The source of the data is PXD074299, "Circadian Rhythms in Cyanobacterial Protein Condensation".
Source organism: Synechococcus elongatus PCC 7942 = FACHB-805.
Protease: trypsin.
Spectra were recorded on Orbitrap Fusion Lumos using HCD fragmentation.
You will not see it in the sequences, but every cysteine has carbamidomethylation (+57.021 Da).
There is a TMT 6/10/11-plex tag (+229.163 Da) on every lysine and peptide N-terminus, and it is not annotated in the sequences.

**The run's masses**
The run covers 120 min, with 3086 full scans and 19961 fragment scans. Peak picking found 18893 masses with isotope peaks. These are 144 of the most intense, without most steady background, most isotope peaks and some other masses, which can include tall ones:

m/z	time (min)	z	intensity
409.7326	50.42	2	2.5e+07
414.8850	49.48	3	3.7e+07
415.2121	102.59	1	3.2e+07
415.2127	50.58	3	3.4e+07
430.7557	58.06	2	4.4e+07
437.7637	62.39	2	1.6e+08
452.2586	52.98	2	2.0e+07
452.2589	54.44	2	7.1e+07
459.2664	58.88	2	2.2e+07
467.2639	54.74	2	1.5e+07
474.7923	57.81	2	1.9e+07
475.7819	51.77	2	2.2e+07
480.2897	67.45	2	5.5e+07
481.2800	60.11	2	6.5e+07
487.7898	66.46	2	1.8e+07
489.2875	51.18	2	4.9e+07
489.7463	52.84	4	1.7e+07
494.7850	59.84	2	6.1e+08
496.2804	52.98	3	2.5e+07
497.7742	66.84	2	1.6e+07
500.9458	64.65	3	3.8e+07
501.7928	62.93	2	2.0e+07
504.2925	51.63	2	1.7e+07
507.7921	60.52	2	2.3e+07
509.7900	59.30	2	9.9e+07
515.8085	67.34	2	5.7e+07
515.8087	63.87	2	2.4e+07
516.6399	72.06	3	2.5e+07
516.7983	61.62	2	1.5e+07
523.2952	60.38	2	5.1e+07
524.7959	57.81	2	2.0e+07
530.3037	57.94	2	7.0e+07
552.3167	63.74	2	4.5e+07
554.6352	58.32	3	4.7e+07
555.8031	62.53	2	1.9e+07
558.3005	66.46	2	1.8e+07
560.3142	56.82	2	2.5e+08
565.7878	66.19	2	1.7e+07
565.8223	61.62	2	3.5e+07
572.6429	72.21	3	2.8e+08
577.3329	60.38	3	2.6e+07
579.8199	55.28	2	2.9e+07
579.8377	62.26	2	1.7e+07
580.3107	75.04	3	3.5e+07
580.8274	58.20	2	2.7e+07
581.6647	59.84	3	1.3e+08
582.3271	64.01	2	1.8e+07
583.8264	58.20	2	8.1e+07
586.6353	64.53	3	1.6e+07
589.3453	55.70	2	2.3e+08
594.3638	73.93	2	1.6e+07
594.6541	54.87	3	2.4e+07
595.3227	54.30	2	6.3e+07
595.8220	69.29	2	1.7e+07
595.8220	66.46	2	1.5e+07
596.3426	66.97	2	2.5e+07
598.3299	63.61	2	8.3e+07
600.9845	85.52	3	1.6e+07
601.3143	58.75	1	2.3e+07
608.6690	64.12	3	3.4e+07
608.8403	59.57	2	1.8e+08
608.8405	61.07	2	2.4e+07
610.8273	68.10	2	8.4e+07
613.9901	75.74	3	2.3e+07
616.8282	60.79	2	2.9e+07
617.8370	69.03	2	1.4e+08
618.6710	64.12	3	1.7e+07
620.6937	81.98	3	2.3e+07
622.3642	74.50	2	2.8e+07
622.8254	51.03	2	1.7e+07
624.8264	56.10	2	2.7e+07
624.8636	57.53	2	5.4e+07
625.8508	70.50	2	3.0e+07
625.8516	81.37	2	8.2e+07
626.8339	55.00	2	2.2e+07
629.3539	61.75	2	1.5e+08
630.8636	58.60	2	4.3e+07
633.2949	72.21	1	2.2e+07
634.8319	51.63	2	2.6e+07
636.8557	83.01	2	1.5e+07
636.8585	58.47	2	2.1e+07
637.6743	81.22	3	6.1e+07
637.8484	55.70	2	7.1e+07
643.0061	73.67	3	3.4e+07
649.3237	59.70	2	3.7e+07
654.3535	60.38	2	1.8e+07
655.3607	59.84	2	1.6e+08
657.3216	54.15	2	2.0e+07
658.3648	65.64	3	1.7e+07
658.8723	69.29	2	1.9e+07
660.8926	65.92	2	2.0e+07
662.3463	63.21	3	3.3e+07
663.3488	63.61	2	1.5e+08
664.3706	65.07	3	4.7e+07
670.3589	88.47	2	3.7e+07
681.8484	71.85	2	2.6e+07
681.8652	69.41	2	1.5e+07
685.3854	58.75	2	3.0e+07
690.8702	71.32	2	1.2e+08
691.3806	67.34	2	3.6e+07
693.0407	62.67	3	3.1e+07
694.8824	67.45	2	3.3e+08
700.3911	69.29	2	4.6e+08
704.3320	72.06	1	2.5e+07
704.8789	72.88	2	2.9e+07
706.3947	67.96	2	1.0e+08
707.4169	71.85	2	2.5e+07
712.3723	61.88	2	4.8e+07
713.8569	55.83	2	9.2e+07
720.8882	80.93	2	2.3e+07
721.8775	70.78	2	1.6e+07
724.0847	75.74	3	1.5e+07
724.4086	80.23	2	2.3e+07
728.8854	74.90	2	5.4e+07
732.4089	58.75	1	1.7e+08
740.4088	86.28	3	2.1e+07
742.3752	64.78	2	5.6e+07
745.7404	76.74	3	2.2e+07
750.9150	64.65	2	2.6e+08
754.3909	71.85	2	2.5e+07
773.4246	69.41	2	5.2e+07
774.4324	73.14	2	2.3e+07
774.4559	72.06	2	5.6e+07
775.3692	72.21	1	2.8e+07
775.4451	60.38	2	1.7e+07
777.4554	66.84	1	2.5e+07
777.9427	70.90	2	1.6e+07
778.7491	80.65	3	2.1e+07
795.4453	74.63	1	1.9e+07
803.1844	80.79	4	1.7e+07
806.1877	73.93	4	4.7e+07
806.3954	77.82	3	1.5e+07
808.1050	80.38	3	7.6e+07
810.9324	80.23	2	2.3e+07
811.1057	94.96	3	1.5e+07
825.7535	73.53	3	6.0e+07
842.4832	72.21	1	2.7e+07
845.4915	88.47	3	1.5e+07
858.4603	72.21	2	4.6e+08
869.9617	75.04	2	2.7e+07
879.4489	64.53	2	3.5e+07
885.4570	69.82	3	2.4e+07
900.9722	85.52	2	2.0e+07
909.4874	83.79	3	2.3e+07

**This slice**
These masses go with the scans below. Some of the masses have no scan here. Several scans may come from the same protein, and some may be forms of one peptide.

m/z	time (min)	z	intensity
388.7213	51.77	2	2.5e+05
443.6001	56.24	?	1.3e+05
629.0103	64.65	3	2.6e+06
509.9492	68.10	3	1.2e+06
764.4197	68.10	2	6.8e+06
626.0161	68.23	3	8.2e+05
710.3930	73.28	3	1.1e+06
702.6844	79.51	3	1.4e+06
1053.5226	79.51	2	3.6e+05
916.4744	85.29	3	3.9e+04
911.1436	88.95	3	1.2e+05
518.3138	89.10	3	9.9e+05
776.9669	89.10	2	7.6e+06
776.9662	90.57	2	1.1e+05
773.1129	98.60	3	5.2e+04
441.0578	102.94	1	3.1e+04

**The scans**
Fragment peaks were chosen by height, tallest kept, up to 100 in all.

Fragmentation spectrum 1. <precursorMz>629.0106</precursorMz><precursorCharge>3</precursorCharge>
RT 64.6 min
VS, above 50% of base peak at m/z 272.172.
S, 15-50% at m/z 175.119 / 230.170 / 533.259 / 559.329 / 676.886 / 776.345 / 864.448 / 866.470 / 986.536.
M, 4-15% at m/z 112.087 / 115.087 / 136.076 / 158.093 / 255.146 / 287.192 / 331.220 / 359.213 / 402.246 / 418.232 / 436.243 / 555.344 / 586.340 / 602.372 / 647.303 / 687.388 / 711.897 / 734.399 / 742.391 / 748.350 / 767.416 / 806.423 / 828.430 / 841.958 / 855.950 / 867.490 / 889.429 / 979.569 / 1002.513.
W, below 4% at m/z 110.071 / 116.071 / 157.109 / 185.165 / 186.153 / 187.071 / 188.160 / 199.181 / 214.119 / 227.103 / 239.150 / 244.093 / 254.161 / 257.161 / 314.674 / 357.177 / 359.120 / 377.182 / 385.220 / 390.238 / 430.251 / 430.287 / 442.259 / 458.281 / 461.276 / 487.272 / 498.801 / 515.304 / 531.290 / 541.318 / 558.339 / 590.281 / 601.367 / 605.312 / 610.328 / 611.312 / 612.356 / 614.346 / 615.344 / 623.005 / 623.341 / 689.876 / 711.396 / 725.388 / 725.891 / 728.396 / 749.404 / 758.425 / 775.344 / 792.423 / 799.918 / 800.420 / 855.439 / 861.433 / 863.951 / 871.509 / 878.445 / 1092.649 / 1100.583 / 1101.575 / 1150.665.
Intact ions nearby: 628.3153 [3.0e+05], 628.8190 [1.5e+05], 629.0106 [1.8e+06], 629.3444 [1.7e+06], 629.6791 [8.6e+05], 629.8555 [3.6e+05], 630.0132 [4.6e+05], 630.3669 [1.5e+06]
Peptide: GMN[Deamidated]GGEIIVRPEAGVR [99%]
Peak labels:
175.119 y1
402.246 y4
531.290 y5
314.674 y6^2+
442.259 y8^2+
498.801 y9^2+
555.344 y10^2+
676.886 y13^2+
734.399 y14^2+
799.918 y15^2+
287.192 b1
418.232 b2
533.259 b3
590.281 b4
647.303 b5
776.345 b6
889.429 b7
1002.513 b8
1101.575 b9
742.391 b12^2+
806.423 b14^2+
855.950 b15^2+
157.109 y1-H2O
158.093 y1-NH3
257.161 y2-NH3
385.220 y4-NH3
610.328 y6-H2O
611.312 y6-NH3
767.416 y7-NH3
979.569 y9-NH3
1092.649 y10-NH3
725.388 y14-H2O^2+
725.891 y14-NH3^2+
390.238 a2
748.350 a6
861.433 a7
623.005 p-H2O^3+
623.341 p-NH3^3+
187.071 int GE
227.103 int PE
244.093 int GGE
254.161 int RP
357.177 int GGEI
359.120 int N[Deamidated]GGE
112.087 immonium R-NH3
230.170 tag ion
800.420 y15^2+ isotope

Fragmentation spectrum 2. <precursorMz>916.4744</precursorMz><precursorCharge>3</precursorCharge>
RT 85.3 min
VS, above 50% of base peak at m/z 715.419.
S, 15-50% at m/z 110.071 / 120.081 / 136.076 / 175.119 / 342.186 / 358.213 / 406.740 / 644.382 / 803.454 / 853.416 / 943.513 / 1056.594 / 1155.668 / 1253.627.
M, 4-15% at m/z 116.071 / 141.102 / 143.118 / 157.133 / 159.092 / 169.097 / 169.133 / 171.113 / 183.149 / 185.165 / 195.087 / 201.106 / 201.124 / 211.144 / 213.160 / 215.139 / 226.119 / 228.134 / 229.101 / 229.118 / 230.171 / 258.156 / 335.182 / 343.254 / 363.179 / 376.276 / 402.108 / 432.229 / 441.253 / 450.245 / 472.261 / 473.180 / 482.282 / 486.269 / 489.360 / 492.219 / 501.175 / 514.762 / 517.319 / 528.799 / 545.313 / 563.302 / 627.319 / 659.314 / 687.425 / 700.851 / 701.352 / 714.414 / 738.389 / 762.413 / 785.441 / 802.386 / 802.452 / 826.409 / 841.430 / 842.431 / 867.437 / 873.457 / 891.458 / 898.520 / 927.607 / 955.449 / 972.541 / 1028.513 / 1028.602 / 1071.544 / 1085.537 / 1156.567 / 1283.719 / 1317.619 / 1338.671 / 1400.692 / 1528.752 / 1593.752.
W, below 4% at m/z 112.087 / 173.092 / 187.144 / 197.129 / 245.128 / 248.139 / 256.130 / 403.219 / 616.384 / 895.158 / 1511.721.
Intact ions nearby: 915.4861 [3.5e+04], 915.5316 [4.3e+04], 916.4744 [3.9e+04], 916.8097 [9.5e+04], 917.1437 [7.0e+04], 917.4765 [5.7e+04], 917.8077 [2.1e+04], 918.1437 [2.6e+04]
Peptide: DSLVAPMLVQFPAGHEYLVEM[Oxidation]R [99%]
Peak labels:
175.119 y1
826.409 y6
955.449 y7
1317.619 y11
659.314 y11^2+
432.229 b2
545.313 b3
644.382 b4
715.419 b5
943.513 b7
1056.594 b8
1155.668 b9
1283.719 b10
258.156 y2-CH4SO
486.269 y4-CH4SO
762.413 y6-CH4SO
891.458 y7-CH4SO
1028.513 y8-CH4SO
1085.537 y9-CH4SO
1156.567 y10-CH4SO
1253.627 y11-CH4SO
627.319 y11-CH4SO^2+
1400.692 y12-CH4SO
1528.752 y13-CH4SO
517.319 a3
616.384 a4
687.425 a5
1028.602 a8
226.119 int PAG
342.186 int PML
363.179 int PAGH
441.253 int PMLV
472.261 int MLVQ
492.219 int PAGHE
110.071 immonium H
112.087 immonium R-NH3
120.081 immonium F
136.076 immonium Y
230.171 tag ion

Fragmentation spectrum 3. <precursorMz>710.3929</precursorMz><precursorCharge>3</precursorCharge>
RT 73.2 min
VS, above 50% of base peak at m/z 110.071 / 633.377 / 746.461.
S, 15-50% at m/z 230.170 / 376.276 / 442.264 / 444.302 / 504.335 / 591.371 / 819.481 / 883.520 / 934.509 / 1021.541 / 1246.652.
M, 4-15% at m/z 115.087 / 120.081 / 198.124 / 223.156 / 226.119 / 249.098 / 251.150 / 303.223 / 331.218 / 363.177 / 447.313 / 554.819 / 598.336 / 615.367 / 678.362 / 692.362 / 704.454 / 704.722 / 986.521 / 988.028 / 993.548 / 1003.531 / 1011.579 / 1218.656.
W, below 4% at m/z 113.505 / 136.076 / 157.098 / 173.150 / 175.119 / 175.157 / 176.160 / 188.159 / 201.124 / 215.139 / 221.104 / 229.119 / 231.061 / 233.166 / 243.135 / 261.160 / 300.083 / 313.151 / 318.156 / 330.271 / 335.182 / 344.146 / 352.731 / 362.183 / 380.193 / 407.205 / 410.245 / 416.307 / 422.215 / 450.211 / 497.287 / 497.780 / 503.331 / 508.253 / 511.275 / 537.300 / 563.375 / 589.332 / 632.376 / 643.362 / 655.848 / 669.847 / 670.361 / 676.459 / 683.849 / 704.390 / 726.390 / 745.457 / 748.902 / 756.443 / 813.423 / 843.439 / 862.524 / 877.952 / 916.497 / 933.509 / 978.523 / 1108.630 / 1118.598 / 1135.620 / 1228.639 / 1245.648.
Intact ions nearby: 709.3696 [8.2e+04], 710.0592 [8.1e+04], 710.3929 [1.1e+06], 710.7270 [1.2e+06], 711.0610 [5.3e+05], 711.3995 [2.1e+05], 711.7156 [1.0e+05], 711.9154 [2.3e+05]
Peptide: TLFLDDSPQHLEGAK [99%]
Peak labels:
376.276 y1
447.313 y2
504.335 y3
633.377 y4
746.461 y5
883.520 y6
442.264 y6^2+
1011.579 y7
1108.630 y8
554.819 y8^2+
598.336 y9^2+
655.848 y10^2+
843.439 y13^2+
331.218 b1
444.302 b2
591.371 b3
704.454 b4
819.481 b5
934.509 b6
1021.541 b7
1118.598 b8
1246.652 b9
692.362 b10^2+
748.902 b11^2+
813.423 b12^2+
615.367 y4-H2O
497.287 y7-H2O^2+
497.780 y7-NH3^2+
589.332 y9-H2O^2+
916.497 b6-H2O
1003.531 b7-H2O
1228.639 b9-H2O
683.849 b10-NH3^2+
303.223 a1
416.307 a2
563.375 a3
676.459 a4
993.548 a7
1218.656 a9
704.390 p-H2O^3+
704.722 p-NH3^3+
198.124 int PQ-CO
201.124 int LD-CO
215.139 int LE-CO
223.156 int HL-CO
226.119 int PQ
229.119 int LD
231.061 int DD
233.166 int LF-CO
243.135 int LE
251.150 int HL
261.160 int LF
313.151 int SPQ
344.146 int LDD
362.183 int HLE-H2O
363.177 int PQH
380.193 int HLE
450.211 int SPQH
508.253 int QHLE
110.071 immonium H
120.081 immonium F
230.170 tag ion

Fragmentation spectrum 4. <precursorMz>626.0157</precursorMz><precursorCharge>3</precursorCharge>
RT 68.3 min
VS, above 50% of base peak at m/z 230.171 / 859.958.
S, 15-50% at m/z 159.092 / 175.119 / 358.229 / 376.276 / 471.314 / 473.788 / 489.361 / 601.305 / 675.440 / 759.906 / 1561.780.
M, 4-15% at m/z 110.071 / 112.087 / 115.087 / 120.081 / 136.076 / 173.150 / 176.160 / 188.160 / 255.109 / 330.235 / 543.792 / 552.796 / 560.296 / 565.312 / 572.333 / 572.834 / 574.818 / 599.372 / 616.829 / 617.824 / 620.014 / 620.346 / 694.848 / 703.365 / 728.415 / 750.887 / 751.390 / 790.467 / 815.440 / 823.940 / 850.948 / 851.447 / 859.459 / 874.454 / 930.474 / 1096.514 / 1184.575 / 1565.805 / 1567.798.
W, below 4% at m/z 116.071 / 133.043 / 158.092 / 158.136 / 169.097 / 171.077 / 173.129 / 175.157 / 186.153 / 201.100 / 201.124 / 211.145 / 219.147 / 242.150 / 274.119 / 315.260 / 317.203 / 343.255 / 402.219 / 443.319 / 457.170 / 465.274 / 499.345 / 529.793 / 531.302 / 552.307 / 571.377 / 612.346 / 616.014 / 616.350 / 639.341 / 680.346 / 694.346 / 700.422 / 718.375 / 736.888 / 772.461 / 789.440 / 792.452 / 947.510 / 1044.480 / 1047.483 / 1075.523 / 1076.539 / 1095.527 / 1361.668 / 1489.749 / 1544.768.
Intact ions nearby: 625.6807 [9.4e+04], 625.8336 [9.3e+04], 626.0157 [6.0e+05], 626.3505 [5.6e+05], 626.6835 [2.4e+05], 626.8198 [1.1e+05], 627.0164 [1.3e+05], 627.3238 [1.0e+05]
Peptide: QLQESDRDWLK [99%]
Peak labels:
376.276 y1
489.361 y2
675.440 y3
790.467 y4
473.788 y5^2+
531.302 y6^2+
574.818 y7^2+
639.341 y8^2+
703.365 y9^2+
759.906 y10^2+
358.229 b1
471.314 b2
599.372 b3
728.415 b4
815.440 b5
930.474 b6
543.792 b7^2+
601.305 b8^2+
694.346 b9^2+
750.887 b10^2+
772.461 y4-H2O
465.274 y5-NH3^2+
751.390 y10-NH3^2+
1184.575 b8-NH3
330.235 a1
443.319 a2
571.377 a3
700.422 a4
620.014 p-H2O^3+
620.346 p-NH3^3+
242.150 int LQ
112.087 immonium R-NH3
159.092 immonium W
230.171 tag ion
694.848 b9^2+ isotope

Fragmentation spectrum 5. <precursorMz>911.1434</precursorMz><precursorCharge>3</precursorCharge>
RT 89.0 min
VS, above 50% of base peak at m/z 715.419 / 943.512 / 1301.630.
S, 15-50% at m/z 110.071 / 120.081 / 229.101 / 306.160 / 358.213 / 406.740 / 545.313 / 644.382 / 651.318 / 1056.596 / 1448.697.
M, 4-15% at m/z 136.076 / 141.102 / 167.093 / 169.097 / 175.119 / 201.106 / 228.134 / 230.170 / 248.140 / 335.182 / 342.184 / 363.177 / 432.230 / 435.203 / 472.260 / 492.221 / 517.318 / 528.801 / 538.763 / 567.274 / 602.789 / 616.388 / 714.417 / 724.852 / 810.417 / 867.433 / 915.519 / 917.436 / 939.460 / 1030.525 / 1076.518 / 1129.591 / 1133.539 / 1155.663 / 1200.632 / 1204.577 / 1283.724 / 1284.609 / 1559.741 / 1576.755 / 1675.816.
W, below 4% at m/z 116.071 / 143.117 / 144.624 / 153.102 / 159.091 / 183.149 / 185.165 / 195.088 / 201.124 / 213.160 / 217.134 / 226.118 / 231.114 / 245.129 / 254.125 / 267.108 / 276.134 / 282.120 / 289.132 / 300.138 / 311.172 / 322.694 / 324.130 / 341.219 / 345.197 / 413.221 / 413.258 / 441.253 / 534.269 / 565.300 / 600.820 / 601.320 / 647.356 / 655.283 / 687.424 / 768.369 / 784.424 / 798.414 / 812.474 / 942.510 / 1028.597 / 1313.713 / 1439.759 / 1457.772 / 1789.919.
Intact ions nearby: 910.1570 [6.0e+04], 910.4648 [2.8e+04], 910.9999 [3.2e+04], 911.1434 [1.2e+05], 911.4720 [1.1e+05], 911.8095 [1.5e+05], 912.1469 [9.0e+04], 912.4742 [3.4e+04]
Against scan 2, this peptide measures about 15.99 Da lighter. Shared peaks include scan 2's b3, b4, b5, b7, b8, b9, b10 and y1. Shifted by that mass, divided by the ion's charge: that scan's y6 to 810.417, y7 to 939.460, y11 to 1301.630, y11^2+ to 651.318.
Peptide: DSLVAPMLVQFPAGHEYLVEMR [99%]
Peak labels:
175.119 y1
306.160 y2
435.203 y3
534.269 y4
647.356 y5
810.417 y6
939.460 y7
1076.518 y8
538.763 y8^2+
1133.539 y9
567.274 y9^2+
1204.577 y10
602.789 y10^2+
1301.630 y11
651.318 y11^2+
1448.697 y12
724.852 y12^2+
1576.755 y13
1675.816 y14
345.197 b1
432.230 b2
545.313 b3
644.382 b4
715.419 b5
812.474 b6
943.512 b7
1056.596 b8
1155.663 b9
1283.724 b10
289.132 y2-NH3
1284.609 y11-NH3
1559.741 y13-NH3
517.318 a3
616.388 a4
687.424 a5
915.519 a7
1028.597 a8
141.102 int AP-CO
167.093 int GH-CO
169.097 int AP
185.165 int LV-CO
195.088 int GH
201.106 int PM-CO
201.124 int SL
213.160 int LV
217.134 int ML-CO
226.118 int PAG
228.134 int VQ
229.101 int PM
245.129 int ML
248.140 int QF-CO
267.108 int HE
276.134 int QF
300.138 int APM
324.130 int GHE
341.219 int LVQ
342.184 int PML
363.177 int PAGH
413.221 int APML
441.253 int PMLV
472.260 int MLVQ
492.221 int PAGHE
655.283 int PAGHEY
110.071 immonium H
120.081 immonium F
136.076 immonium Y
230.170 tag ion

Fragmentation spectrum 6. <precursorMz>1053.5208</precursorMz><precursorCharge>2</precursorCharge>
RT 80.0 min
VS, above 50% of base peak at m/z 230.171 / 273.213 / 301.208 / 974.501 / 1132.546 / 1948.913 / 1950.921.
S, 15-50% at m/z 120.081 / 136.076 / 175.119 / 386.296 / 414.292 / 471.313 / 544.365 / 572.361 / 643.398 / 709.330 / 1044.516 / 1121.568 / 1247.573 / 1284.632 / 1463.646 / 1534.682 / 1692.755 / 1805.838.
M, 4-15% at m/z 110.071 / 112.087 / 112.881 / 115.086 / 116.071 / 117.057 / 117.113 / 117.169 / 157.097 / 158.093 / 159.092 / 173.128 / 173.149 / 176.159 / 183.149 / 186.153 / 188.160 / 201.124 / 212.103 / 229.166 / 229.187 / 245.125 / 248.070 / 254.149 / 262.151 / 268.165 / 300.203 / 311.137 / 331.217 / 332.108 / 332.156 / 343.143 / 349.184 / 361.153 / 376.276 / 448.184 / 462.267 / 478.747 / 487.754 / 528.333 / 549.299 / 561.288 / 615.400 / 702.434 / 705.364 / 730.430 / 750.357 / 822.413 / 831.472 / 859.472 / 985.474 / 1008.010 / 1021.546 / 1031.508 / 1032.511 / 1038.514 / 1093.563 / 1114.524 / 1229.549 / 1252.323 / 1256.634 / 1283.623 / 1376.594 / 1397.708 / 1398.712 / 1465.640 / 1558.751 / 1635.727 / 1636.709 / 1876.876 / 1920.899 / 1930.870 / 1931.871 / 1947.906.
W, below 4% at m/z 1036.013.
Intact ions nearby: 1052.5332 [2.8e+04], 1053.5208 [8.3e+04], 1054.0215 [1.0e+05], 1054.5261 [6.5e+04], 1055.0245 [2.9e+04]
Peptide: ALGTASEDFYICSLSSR [99%]
Peak labels:
175.119 y1
262.151 y2
349.184 y3
462.267 y4
549.299 y5
709.330 y6
822.413 y7
985.474 y8
1132.546 y9
1247.573 y10
1463.646 y12
1534.682 y13
1635.727 y14
1692.755 y15
1805.838 y16
301.208 b1
414.292 b2
471.313 b3
572.361 b4
643.398 b5
730.430 b6
859.472 b7
974.501 b8
1121.568 b9
1284.632 b10
1397.708 b11
158.093 y1-NH3
245.125 y2-NH3
332.156 y3-NH3
273.213 a1
386.296 a2
544.365 a4
615.400 a5
702.434 a6
831.472 a7
1093.563 a9
1256.634 a10
1044.516 p-H2O^2+
173.128 int SL-CO
201.124 int SL
248.070 int CS
311.137 int FY
332.108 int SED
343.143 int ICS-H2O
361.153 int ICS
448.184 int CSLS
112.087 immonium R-NH3
120.081 immonium F
136.076 immonium Y
230.171 tag ion
1398.712 b11 isotope
1636.709 y14 isotope

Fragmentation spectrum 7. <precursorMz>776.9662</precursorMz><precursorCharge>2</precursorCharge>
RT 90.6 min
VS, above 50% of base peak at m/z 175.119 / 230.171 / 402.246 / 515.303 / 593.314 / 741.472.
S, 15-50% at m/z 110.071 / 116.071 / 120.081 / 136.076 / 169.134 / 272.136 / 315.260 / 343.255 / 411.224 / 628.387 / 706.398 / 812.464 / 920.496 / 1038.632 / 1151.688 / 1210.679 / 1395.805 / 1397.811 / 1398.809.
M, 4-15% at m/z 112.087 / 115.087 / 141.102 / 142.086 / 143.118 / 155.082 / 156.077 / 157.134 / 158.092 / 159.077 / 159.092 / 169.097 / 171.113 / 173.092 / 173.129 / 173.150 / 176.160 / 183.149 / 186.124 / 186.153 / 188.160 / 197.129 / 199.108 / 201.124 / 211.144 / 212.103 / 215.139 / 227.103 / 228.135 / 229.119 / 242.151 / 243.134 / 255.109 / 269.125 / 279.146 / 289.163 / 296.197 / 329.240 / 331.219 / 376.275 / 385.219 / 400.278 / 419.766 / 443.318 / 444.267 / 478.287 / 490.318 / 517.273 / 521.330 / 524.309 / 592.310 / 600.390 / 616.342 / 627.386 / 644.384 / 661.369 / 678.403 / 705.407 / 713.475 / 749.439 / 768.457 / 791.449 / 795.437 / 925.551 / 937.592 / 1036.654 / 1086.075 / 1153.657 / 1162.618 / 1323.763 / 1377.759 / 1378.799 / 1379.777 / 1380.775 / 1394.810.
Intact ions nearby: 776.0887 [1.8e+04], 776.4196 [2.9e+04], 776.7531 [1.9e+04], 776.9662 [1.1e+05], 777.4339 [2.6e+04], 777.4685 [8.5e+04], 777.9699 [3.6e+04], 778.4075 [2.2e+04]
Peptide: IGDLLPVVDLNR [99%]
Peak labels:
175.119 y1
289.163 y2
402.246 y3
517.273 y4
616.342 y5
812.464 y7
925.551 y8
1038.632 y9
1153.657 y10
1210.679 y11
343.255 b1
400.278 b2
515.303 b3
628.387 b4
741.472 b5
937.592 b7
1036.654 b8
1151.688 b9
158.092 y1-NH3
272.136 y2-NH3
385.219 y3-NH3
795.437 y7-NH3
315.260 a1
600.390 a4
713.475 a5
768.457 p-NH3^2+
169.134 int PV-CO
183.149 int LP-CO
197.129 int PV
201.124 int DL-CO
211.144 int LP
228.135 int LN
229.119 int DL
296.197 int PVV
411.224 int PVVD
524.309 int PVVDL
112.087 immonium R-NH3
230.171 tag ion

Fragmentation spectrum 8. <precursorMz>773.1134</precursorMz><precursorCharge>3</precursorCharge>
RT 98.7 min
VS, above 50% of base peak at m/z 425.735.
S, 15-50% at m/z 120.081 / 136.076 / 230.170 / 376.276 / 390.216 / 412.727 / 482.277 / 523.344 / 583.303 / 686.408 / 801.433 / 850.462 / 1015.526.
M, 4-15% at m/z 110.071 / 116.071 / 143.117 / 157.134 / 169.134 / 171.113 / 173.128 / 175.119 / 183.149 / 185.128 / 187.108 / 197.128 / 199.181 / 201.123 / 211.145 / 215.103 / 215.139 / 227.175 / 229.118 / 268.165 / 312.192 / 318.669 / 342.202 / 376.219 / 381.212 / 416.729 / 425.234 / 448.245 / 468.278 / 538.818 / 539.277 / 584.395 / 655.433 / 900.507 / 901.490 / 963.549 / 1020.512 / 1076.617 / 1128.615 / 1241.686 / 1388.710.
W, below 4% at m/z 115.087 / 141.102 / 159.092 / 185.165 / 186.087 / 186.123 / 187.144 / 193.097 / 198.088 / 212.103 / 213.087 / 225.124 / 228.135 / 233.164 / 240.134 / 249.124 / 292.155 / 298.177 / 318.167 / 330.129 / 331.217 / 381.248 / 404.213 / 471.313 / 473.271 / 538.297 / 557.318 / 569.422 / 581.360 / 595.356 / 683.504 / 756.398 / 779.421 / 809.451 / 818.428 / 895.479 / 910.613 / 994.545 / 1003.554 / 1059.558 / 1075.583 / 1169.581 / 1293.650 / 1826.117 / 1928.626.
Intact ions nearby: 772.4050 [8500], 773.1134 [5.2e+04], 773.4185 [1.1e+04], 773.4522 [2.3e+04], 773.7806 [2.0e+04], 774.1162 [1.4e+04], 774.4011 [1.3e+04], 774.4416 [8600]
Peptide: DHTPVALLLIDVDYFK [99%]
Peak labels:
376.276 y1
523.344 y2
686.408 y3
801.433 y4
900.507 y5
1015.526 y6
1128.615 y7
583.303 b3
292.155 b3^2+
779.421 b5
390.216 b5^2+
850.462 b6
425.735 b6^2+
963.549 b7
482.277 b7^2+
538.818 b8^2+
595.356 b9^2+
381.212 b5-H2O^2+
416.729 b6-H2O^2+
473.271 b7-H2O^2+
143.117 int VA-CO
157.134 int AL-CO
169.134 int PV-CO
171.113 int VA
185.128 int AL
187.108 int DV-CO
197.128 int PV
199.181 int LL-CO
201.123 int ID-CO
215.103 int DV
227.175 int LL
229.118 int ID
268.165 int PVA
298.177 int TPV
330.129 int DVD
342.202 int LID
381.248 int PVAL
110.071 immonium H
120.081 immonium F
136.076 immonium Y
230.170 tag ion

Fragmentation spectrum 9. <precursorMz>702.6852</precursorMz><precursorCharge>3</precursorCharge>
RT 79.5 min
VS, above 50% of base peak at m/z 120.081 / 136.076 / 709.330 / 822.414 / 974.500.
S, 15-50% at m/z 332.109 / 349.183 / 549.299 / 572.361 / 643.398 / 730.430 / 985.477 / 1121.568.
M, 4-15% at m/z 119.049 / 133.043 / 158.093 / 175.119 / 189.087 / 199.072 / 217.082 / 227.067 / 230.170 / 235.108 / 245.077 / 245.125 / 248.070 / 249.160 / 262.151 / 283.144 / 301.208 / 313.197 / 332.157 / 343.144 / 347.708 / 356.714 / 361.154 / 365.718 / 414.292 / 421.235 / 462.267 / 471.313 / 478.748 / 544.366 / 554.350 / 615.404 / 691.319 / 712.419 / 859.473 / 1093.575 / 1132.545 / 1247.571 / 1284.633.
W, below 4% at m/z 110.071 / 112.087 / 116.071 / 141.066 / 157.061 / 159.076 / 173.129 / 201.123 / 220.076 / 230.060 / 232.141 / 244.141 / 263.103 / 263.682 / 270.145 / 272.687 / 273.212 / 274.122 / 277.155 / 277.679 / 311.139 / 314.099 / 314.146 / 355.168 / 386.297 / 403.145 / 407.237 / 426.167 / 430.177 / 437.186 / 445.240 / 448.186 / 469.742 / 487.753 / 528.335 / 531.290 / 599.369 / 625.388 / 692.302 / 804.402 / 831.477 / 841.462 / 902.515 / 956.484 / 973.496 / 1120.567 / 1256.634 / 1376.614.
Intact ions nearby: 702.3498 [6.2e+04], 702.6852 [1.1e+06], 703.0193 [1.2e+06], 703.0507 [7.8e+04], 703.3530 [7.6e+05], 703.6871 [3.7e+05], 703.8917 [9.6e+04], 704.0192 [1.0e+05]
Same neutral mass as scan 6, in a different charge state. Recurring here: scan 6's y3, y4, y5, y6, y7, y8, y9 and y10.
Peptide: ALGTASEDFYICSLSSR [99%]
Peak labels:
175.119 y1
262.151 y2
349.183 y3
462.267 y4
549.299 y5
709.330 y6
355.168 y6^2+
822.414 y7
985.477 y8
1132.545 y9
1247.571 y10
1376.614 y11
301.208 b1
414.292 b2
471.313 b3
572.361 b4
643.398 b5
730.430 b6
859.473 b7
974.500 b8
1121.568 b9
1284.633 b10
158.093 y1-NH3
244.141 y2-H2O
245.125 y2-NH3
332.157 y3-NH3
445.240 y4-NH3
531.290 y5-H2O
691.319 y6-H2O
692.302 y6-NH3
804.402 y7-H2O
554.350 b4-H2O
625.388 b5-H2O
712.419 b6-H2O
841.462 b7-H2O
956.484 b8-H2O
273.212 a1
386.297 a2
544.366 a4
615.404 a5
831.477 a7
1093.575 a9
1256.634 a10
141.066 int GT-H2O
159.076 int GT
173.129 int SL-CO
189.087 int SE-CO
199.072 int SE-H2O
201.123 int SL
217.082 int SE
220.076 int CS-CO
227.067 int ED-H2O
230.060 int CS-H2O
235.108 int DF-CO
245.077 int ED
248.070 int CS
249.160 int YI-CO
263.103 int DF
274.122 int IC
277.155 int YI
283.144 int FY-CO
311.139 int FY
314.099 int SED-H2O
332.109 int SED
343.144 int ICS-H2O
361.154 int ICS
403.145 int ASED
426.167 int DFY
437.186 int YIC
448.186 int CSLS
112.087 immonium R-NH3
120.081 immonium F
133.043 immonium C(cam)
136.076 immonium Y
230.170 tag ion

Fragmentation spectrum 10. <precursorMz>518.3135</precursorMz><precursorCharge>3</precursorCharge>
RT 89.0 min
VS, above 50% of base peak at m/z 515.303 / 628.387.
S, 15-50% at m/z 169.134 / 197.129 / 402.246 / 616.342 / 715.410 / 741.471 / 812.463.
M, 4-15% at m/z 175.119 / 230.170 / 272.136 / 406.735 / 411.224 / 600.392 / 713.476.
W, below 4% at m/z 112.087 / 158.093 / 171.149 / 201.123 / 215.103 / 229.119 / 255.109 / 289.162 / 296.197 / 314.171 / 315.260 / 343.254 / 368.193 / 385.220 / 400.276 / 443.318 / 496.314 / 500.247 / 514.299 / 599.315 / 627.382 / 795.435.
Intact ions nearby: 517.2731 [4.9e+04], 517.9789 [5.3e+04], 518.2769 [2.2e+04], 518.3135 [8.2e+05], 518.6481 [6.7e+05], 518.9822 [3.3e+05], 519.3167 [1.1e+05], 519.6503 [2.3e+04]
Same neutral mass as scan 7, at another charge, but 2 min earlier. The peaks in common include scan 7's b3, b4, b5, y1, y2, y3, y5 and y7.
Peptide: IGDLLPVVDLNR [99%]
Peak labels:
175.119 y1
289.162 y2
402.246 y3
616.342 y5
715.410 y6
812.463 y7
406.735 y7^2+
343.254 b1
400.276 b2
515.303 b3
628.387 b4
741.471 b5
158.093 y1-NH3
272.136 y2-NH3
385.220 y3-NH3
500.247 y4-NH3
599.315 y5-NH3
795.435 y7-NH3
315.260 a1
600.392 a4
713.476 a5
169.134 int PV-CO
197.129 int PV
201.123 int DL-CO
215.103 int VD
229.119 int DL
296.197 int PVV
314.171 int VVD
411.224 int PVVD
112.087 immonium R-NH3
230.170 tag ion

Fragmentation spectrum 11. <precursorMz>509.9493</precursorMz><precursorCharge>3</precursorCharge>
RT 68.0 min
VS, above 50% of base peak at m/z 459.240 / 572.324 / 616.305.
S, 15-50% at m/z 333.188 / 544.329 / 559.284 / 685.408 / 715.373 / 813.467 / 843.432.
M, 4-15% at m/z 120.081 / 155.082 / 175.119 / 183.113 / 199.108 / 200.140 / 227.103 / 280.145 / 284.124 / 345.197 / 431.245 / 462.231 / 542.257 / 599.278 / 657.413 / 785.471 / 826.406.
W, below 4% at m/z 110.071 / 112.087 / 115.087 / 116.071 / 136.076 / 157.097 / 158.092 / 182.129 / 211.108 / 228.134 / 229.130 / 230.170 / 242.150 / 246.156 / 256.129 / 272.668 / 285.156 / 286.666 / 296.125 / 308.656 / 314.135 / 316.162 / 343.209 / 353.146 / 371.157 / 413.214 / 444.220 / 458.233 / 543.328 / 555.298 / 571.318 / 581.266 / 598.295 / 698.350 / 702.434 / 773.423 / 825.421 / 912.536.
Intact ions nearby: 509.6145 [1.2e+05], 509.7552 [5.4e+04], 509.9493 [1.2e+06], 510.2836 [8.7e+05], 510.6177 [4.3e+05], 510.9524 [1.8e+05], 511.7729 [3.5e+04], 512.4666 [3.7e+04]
Peptide: DNLLQVGPESAR [99%]
Peak labels:
175.119 y1
246.156 y2
333.188 y3
462.231 y4
559.284 y5
280.145 y5^2+
616.305 y6
308.656 y6^2+
715.373 y7
843.432 y8
345.197 b1
459.240 b2
572.324 b3
685.408 b4
813.467 b5
912.536 b6
158.092 y1-NH3
229.130 y2-NH3
316.162 y3-NH3
444.220 y4-H2O
542.257 y5-NH3
598.295 y6-H2O
599.278 y6-NH3
698.350 y7-NH3
825.421 y8-H2O
826.406 y8-NH3
413.214 y8-H2O^2+
555.298 b3-NH3
431.245 a2
544.329 a3
657.413 a4
785.471 a5
155.082 int GP
157.097 int VG
199.108 int PE-CO
200.140 int NL-CO
227.103 int PE
228.134 int NL
242.150 int LQ
284.124 int GPE
285.156 int QVG
296.125 int PES-H2O
314.135 int PES
371.157 int GPES
112.087 immonium R-NH3
230.170 tag ion

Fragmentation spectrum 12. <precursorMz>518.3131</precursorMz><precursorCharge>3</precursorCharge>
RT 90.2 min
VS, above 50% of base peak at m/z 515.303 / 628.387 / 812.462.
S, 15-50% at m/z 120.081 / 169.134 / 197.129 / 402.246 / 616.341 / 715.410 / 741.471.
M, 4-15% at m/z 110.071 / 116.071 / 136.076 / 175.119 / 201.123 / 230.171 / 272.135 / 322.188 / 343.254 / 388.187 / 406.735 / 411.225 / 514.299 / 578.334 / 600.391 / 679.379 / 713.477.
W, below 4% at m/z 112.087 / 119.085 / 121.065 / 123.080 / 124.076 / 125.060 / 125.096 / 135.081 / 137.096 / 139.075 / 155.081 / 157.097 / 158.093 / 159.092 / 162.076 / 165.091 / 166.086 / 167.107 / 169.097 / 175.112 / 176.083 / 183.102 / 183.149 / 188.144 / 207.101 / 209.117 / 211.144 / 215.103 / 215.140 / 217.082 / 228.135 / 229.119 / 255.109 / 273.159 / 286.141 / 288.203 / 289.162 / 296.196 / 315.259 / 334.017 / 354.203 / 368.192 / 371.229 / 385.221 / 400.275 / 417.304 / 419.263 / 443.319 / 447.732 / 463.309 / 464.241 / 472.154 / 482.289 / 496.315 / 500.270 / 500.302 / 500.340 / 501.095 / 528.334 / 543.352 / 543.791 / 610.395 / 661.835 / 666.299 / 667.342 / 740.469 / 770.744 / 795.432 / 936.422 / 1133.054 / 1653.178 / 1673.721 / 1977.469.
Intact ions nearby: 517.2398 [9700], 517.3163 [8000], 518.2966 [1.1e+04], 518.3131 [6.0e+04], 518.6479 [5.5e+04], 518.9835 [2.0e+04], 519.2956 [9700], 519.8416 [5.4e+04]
Same neutral mass as scan 7, in a different charge state and at about the same time. Shared peaks include scan 7's b3, b4, b5, y1, y2, y3, y5 and y7.
Peptide: IGDLLPVVDLNR [99%]
Peak labels:
175.119 y1
289.162 y2
402.246 y3
616.341 y5
715.410 y6
812.462 y7
406.735 y7^2+
343.254 b1
400.275 b2
515.303 b3
628.387 b4
741.471 b5
158.093 y1-NH3
272.135 y2-NH3
385.221 y3-NH3
795.432 y7-NH3
315.259 a1
600.391 a4
713.477 a5
169.134 int PV-CO
183.149 int LP-CO
197.129 int PV
201.123 int DL-CO
211.144 int LP
215.103 int VD
228.135 int LN
229.119 int DL
286.141 int GDL
296.196 int PVV
411.225 int PVVD
112.087 immonium R-NH3
230.171 tag ion

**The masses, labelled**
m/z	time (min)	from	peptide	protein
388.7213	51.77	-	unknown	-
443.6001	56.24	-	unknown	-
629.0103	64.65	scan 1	GMN[Deamidated]GGEIIVRPEAGVR	glutamate synthase (ferredoxin) (Q31PU9)
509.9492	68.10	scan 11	DNLLQVGPESAR	glutamate synthase (ferredoxin) (Q31PU9)
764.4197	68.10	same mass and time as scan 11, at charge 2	DNLLQVGPESAR	glutamate synthase (ferredoxin) (Q31PU9)
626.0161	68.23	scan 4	QLQESDRDWLK	Proteasome-type protease (Q31PF4)
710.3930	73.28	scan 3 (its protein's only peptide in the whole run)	TLFLDDSPQHLEGAK	HAD-superfamily hydrolase subfamily IA, variant 3 (Q31PI4) (rests on one peptide)
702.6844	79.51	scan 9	ALGTASEDFYICSLSSR	glutamate synthase (ferredoxin) (Q31PU9)
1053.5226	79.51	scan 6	ALGTASEDFYICSLSSR	glutamate synthase (ferredoxin) (Q31PU9)
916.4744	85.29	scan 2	DSLVAPMLVQFPAGHEYLVEM[Oxidation]R	Proteasome-type protease (Q31PF4)
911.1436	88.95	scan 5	DSLVAPMLVQFPAGHEYLVEMR	Proteasome-type protease (Q31PF4)
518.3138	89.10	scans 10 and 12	IGDLLPVVDLNR	glutamate synthase (ferredoxin) (Q31PU9)
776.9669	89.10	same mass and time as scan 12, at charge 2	IGDLLPVVDLNR	glutamate synthase (ferredoxin) (Q31PU9)
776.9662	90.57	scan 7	IGDLLPVVDLNR	glutamate synthase (ferredoxin) (Q31PU9)
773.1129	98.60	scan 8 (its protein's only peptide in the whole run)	DHTPVALLLIDVDYFK	Diguanylate cyclase with GAF sensor (Q31K55) (rests on one peptide)
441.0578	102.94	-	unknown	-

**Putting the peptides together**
- Scans 1, 6, 7, 9, 10, 11 and 12: 4 peptides of glutamate synthase (ferredoxin) (Synpcc7942_0890, Q31PU9). These scans cover residues 185-201, 286-297, 553-564 and 1355-1370 of its 1536 residues.
- Scans 2, 4 and 5: 2 peptides of Proteasome-type protease (Synpcc7942_1035, Q31PF4). These scans cover residues 94-104 and 201-222 of its 264 residues.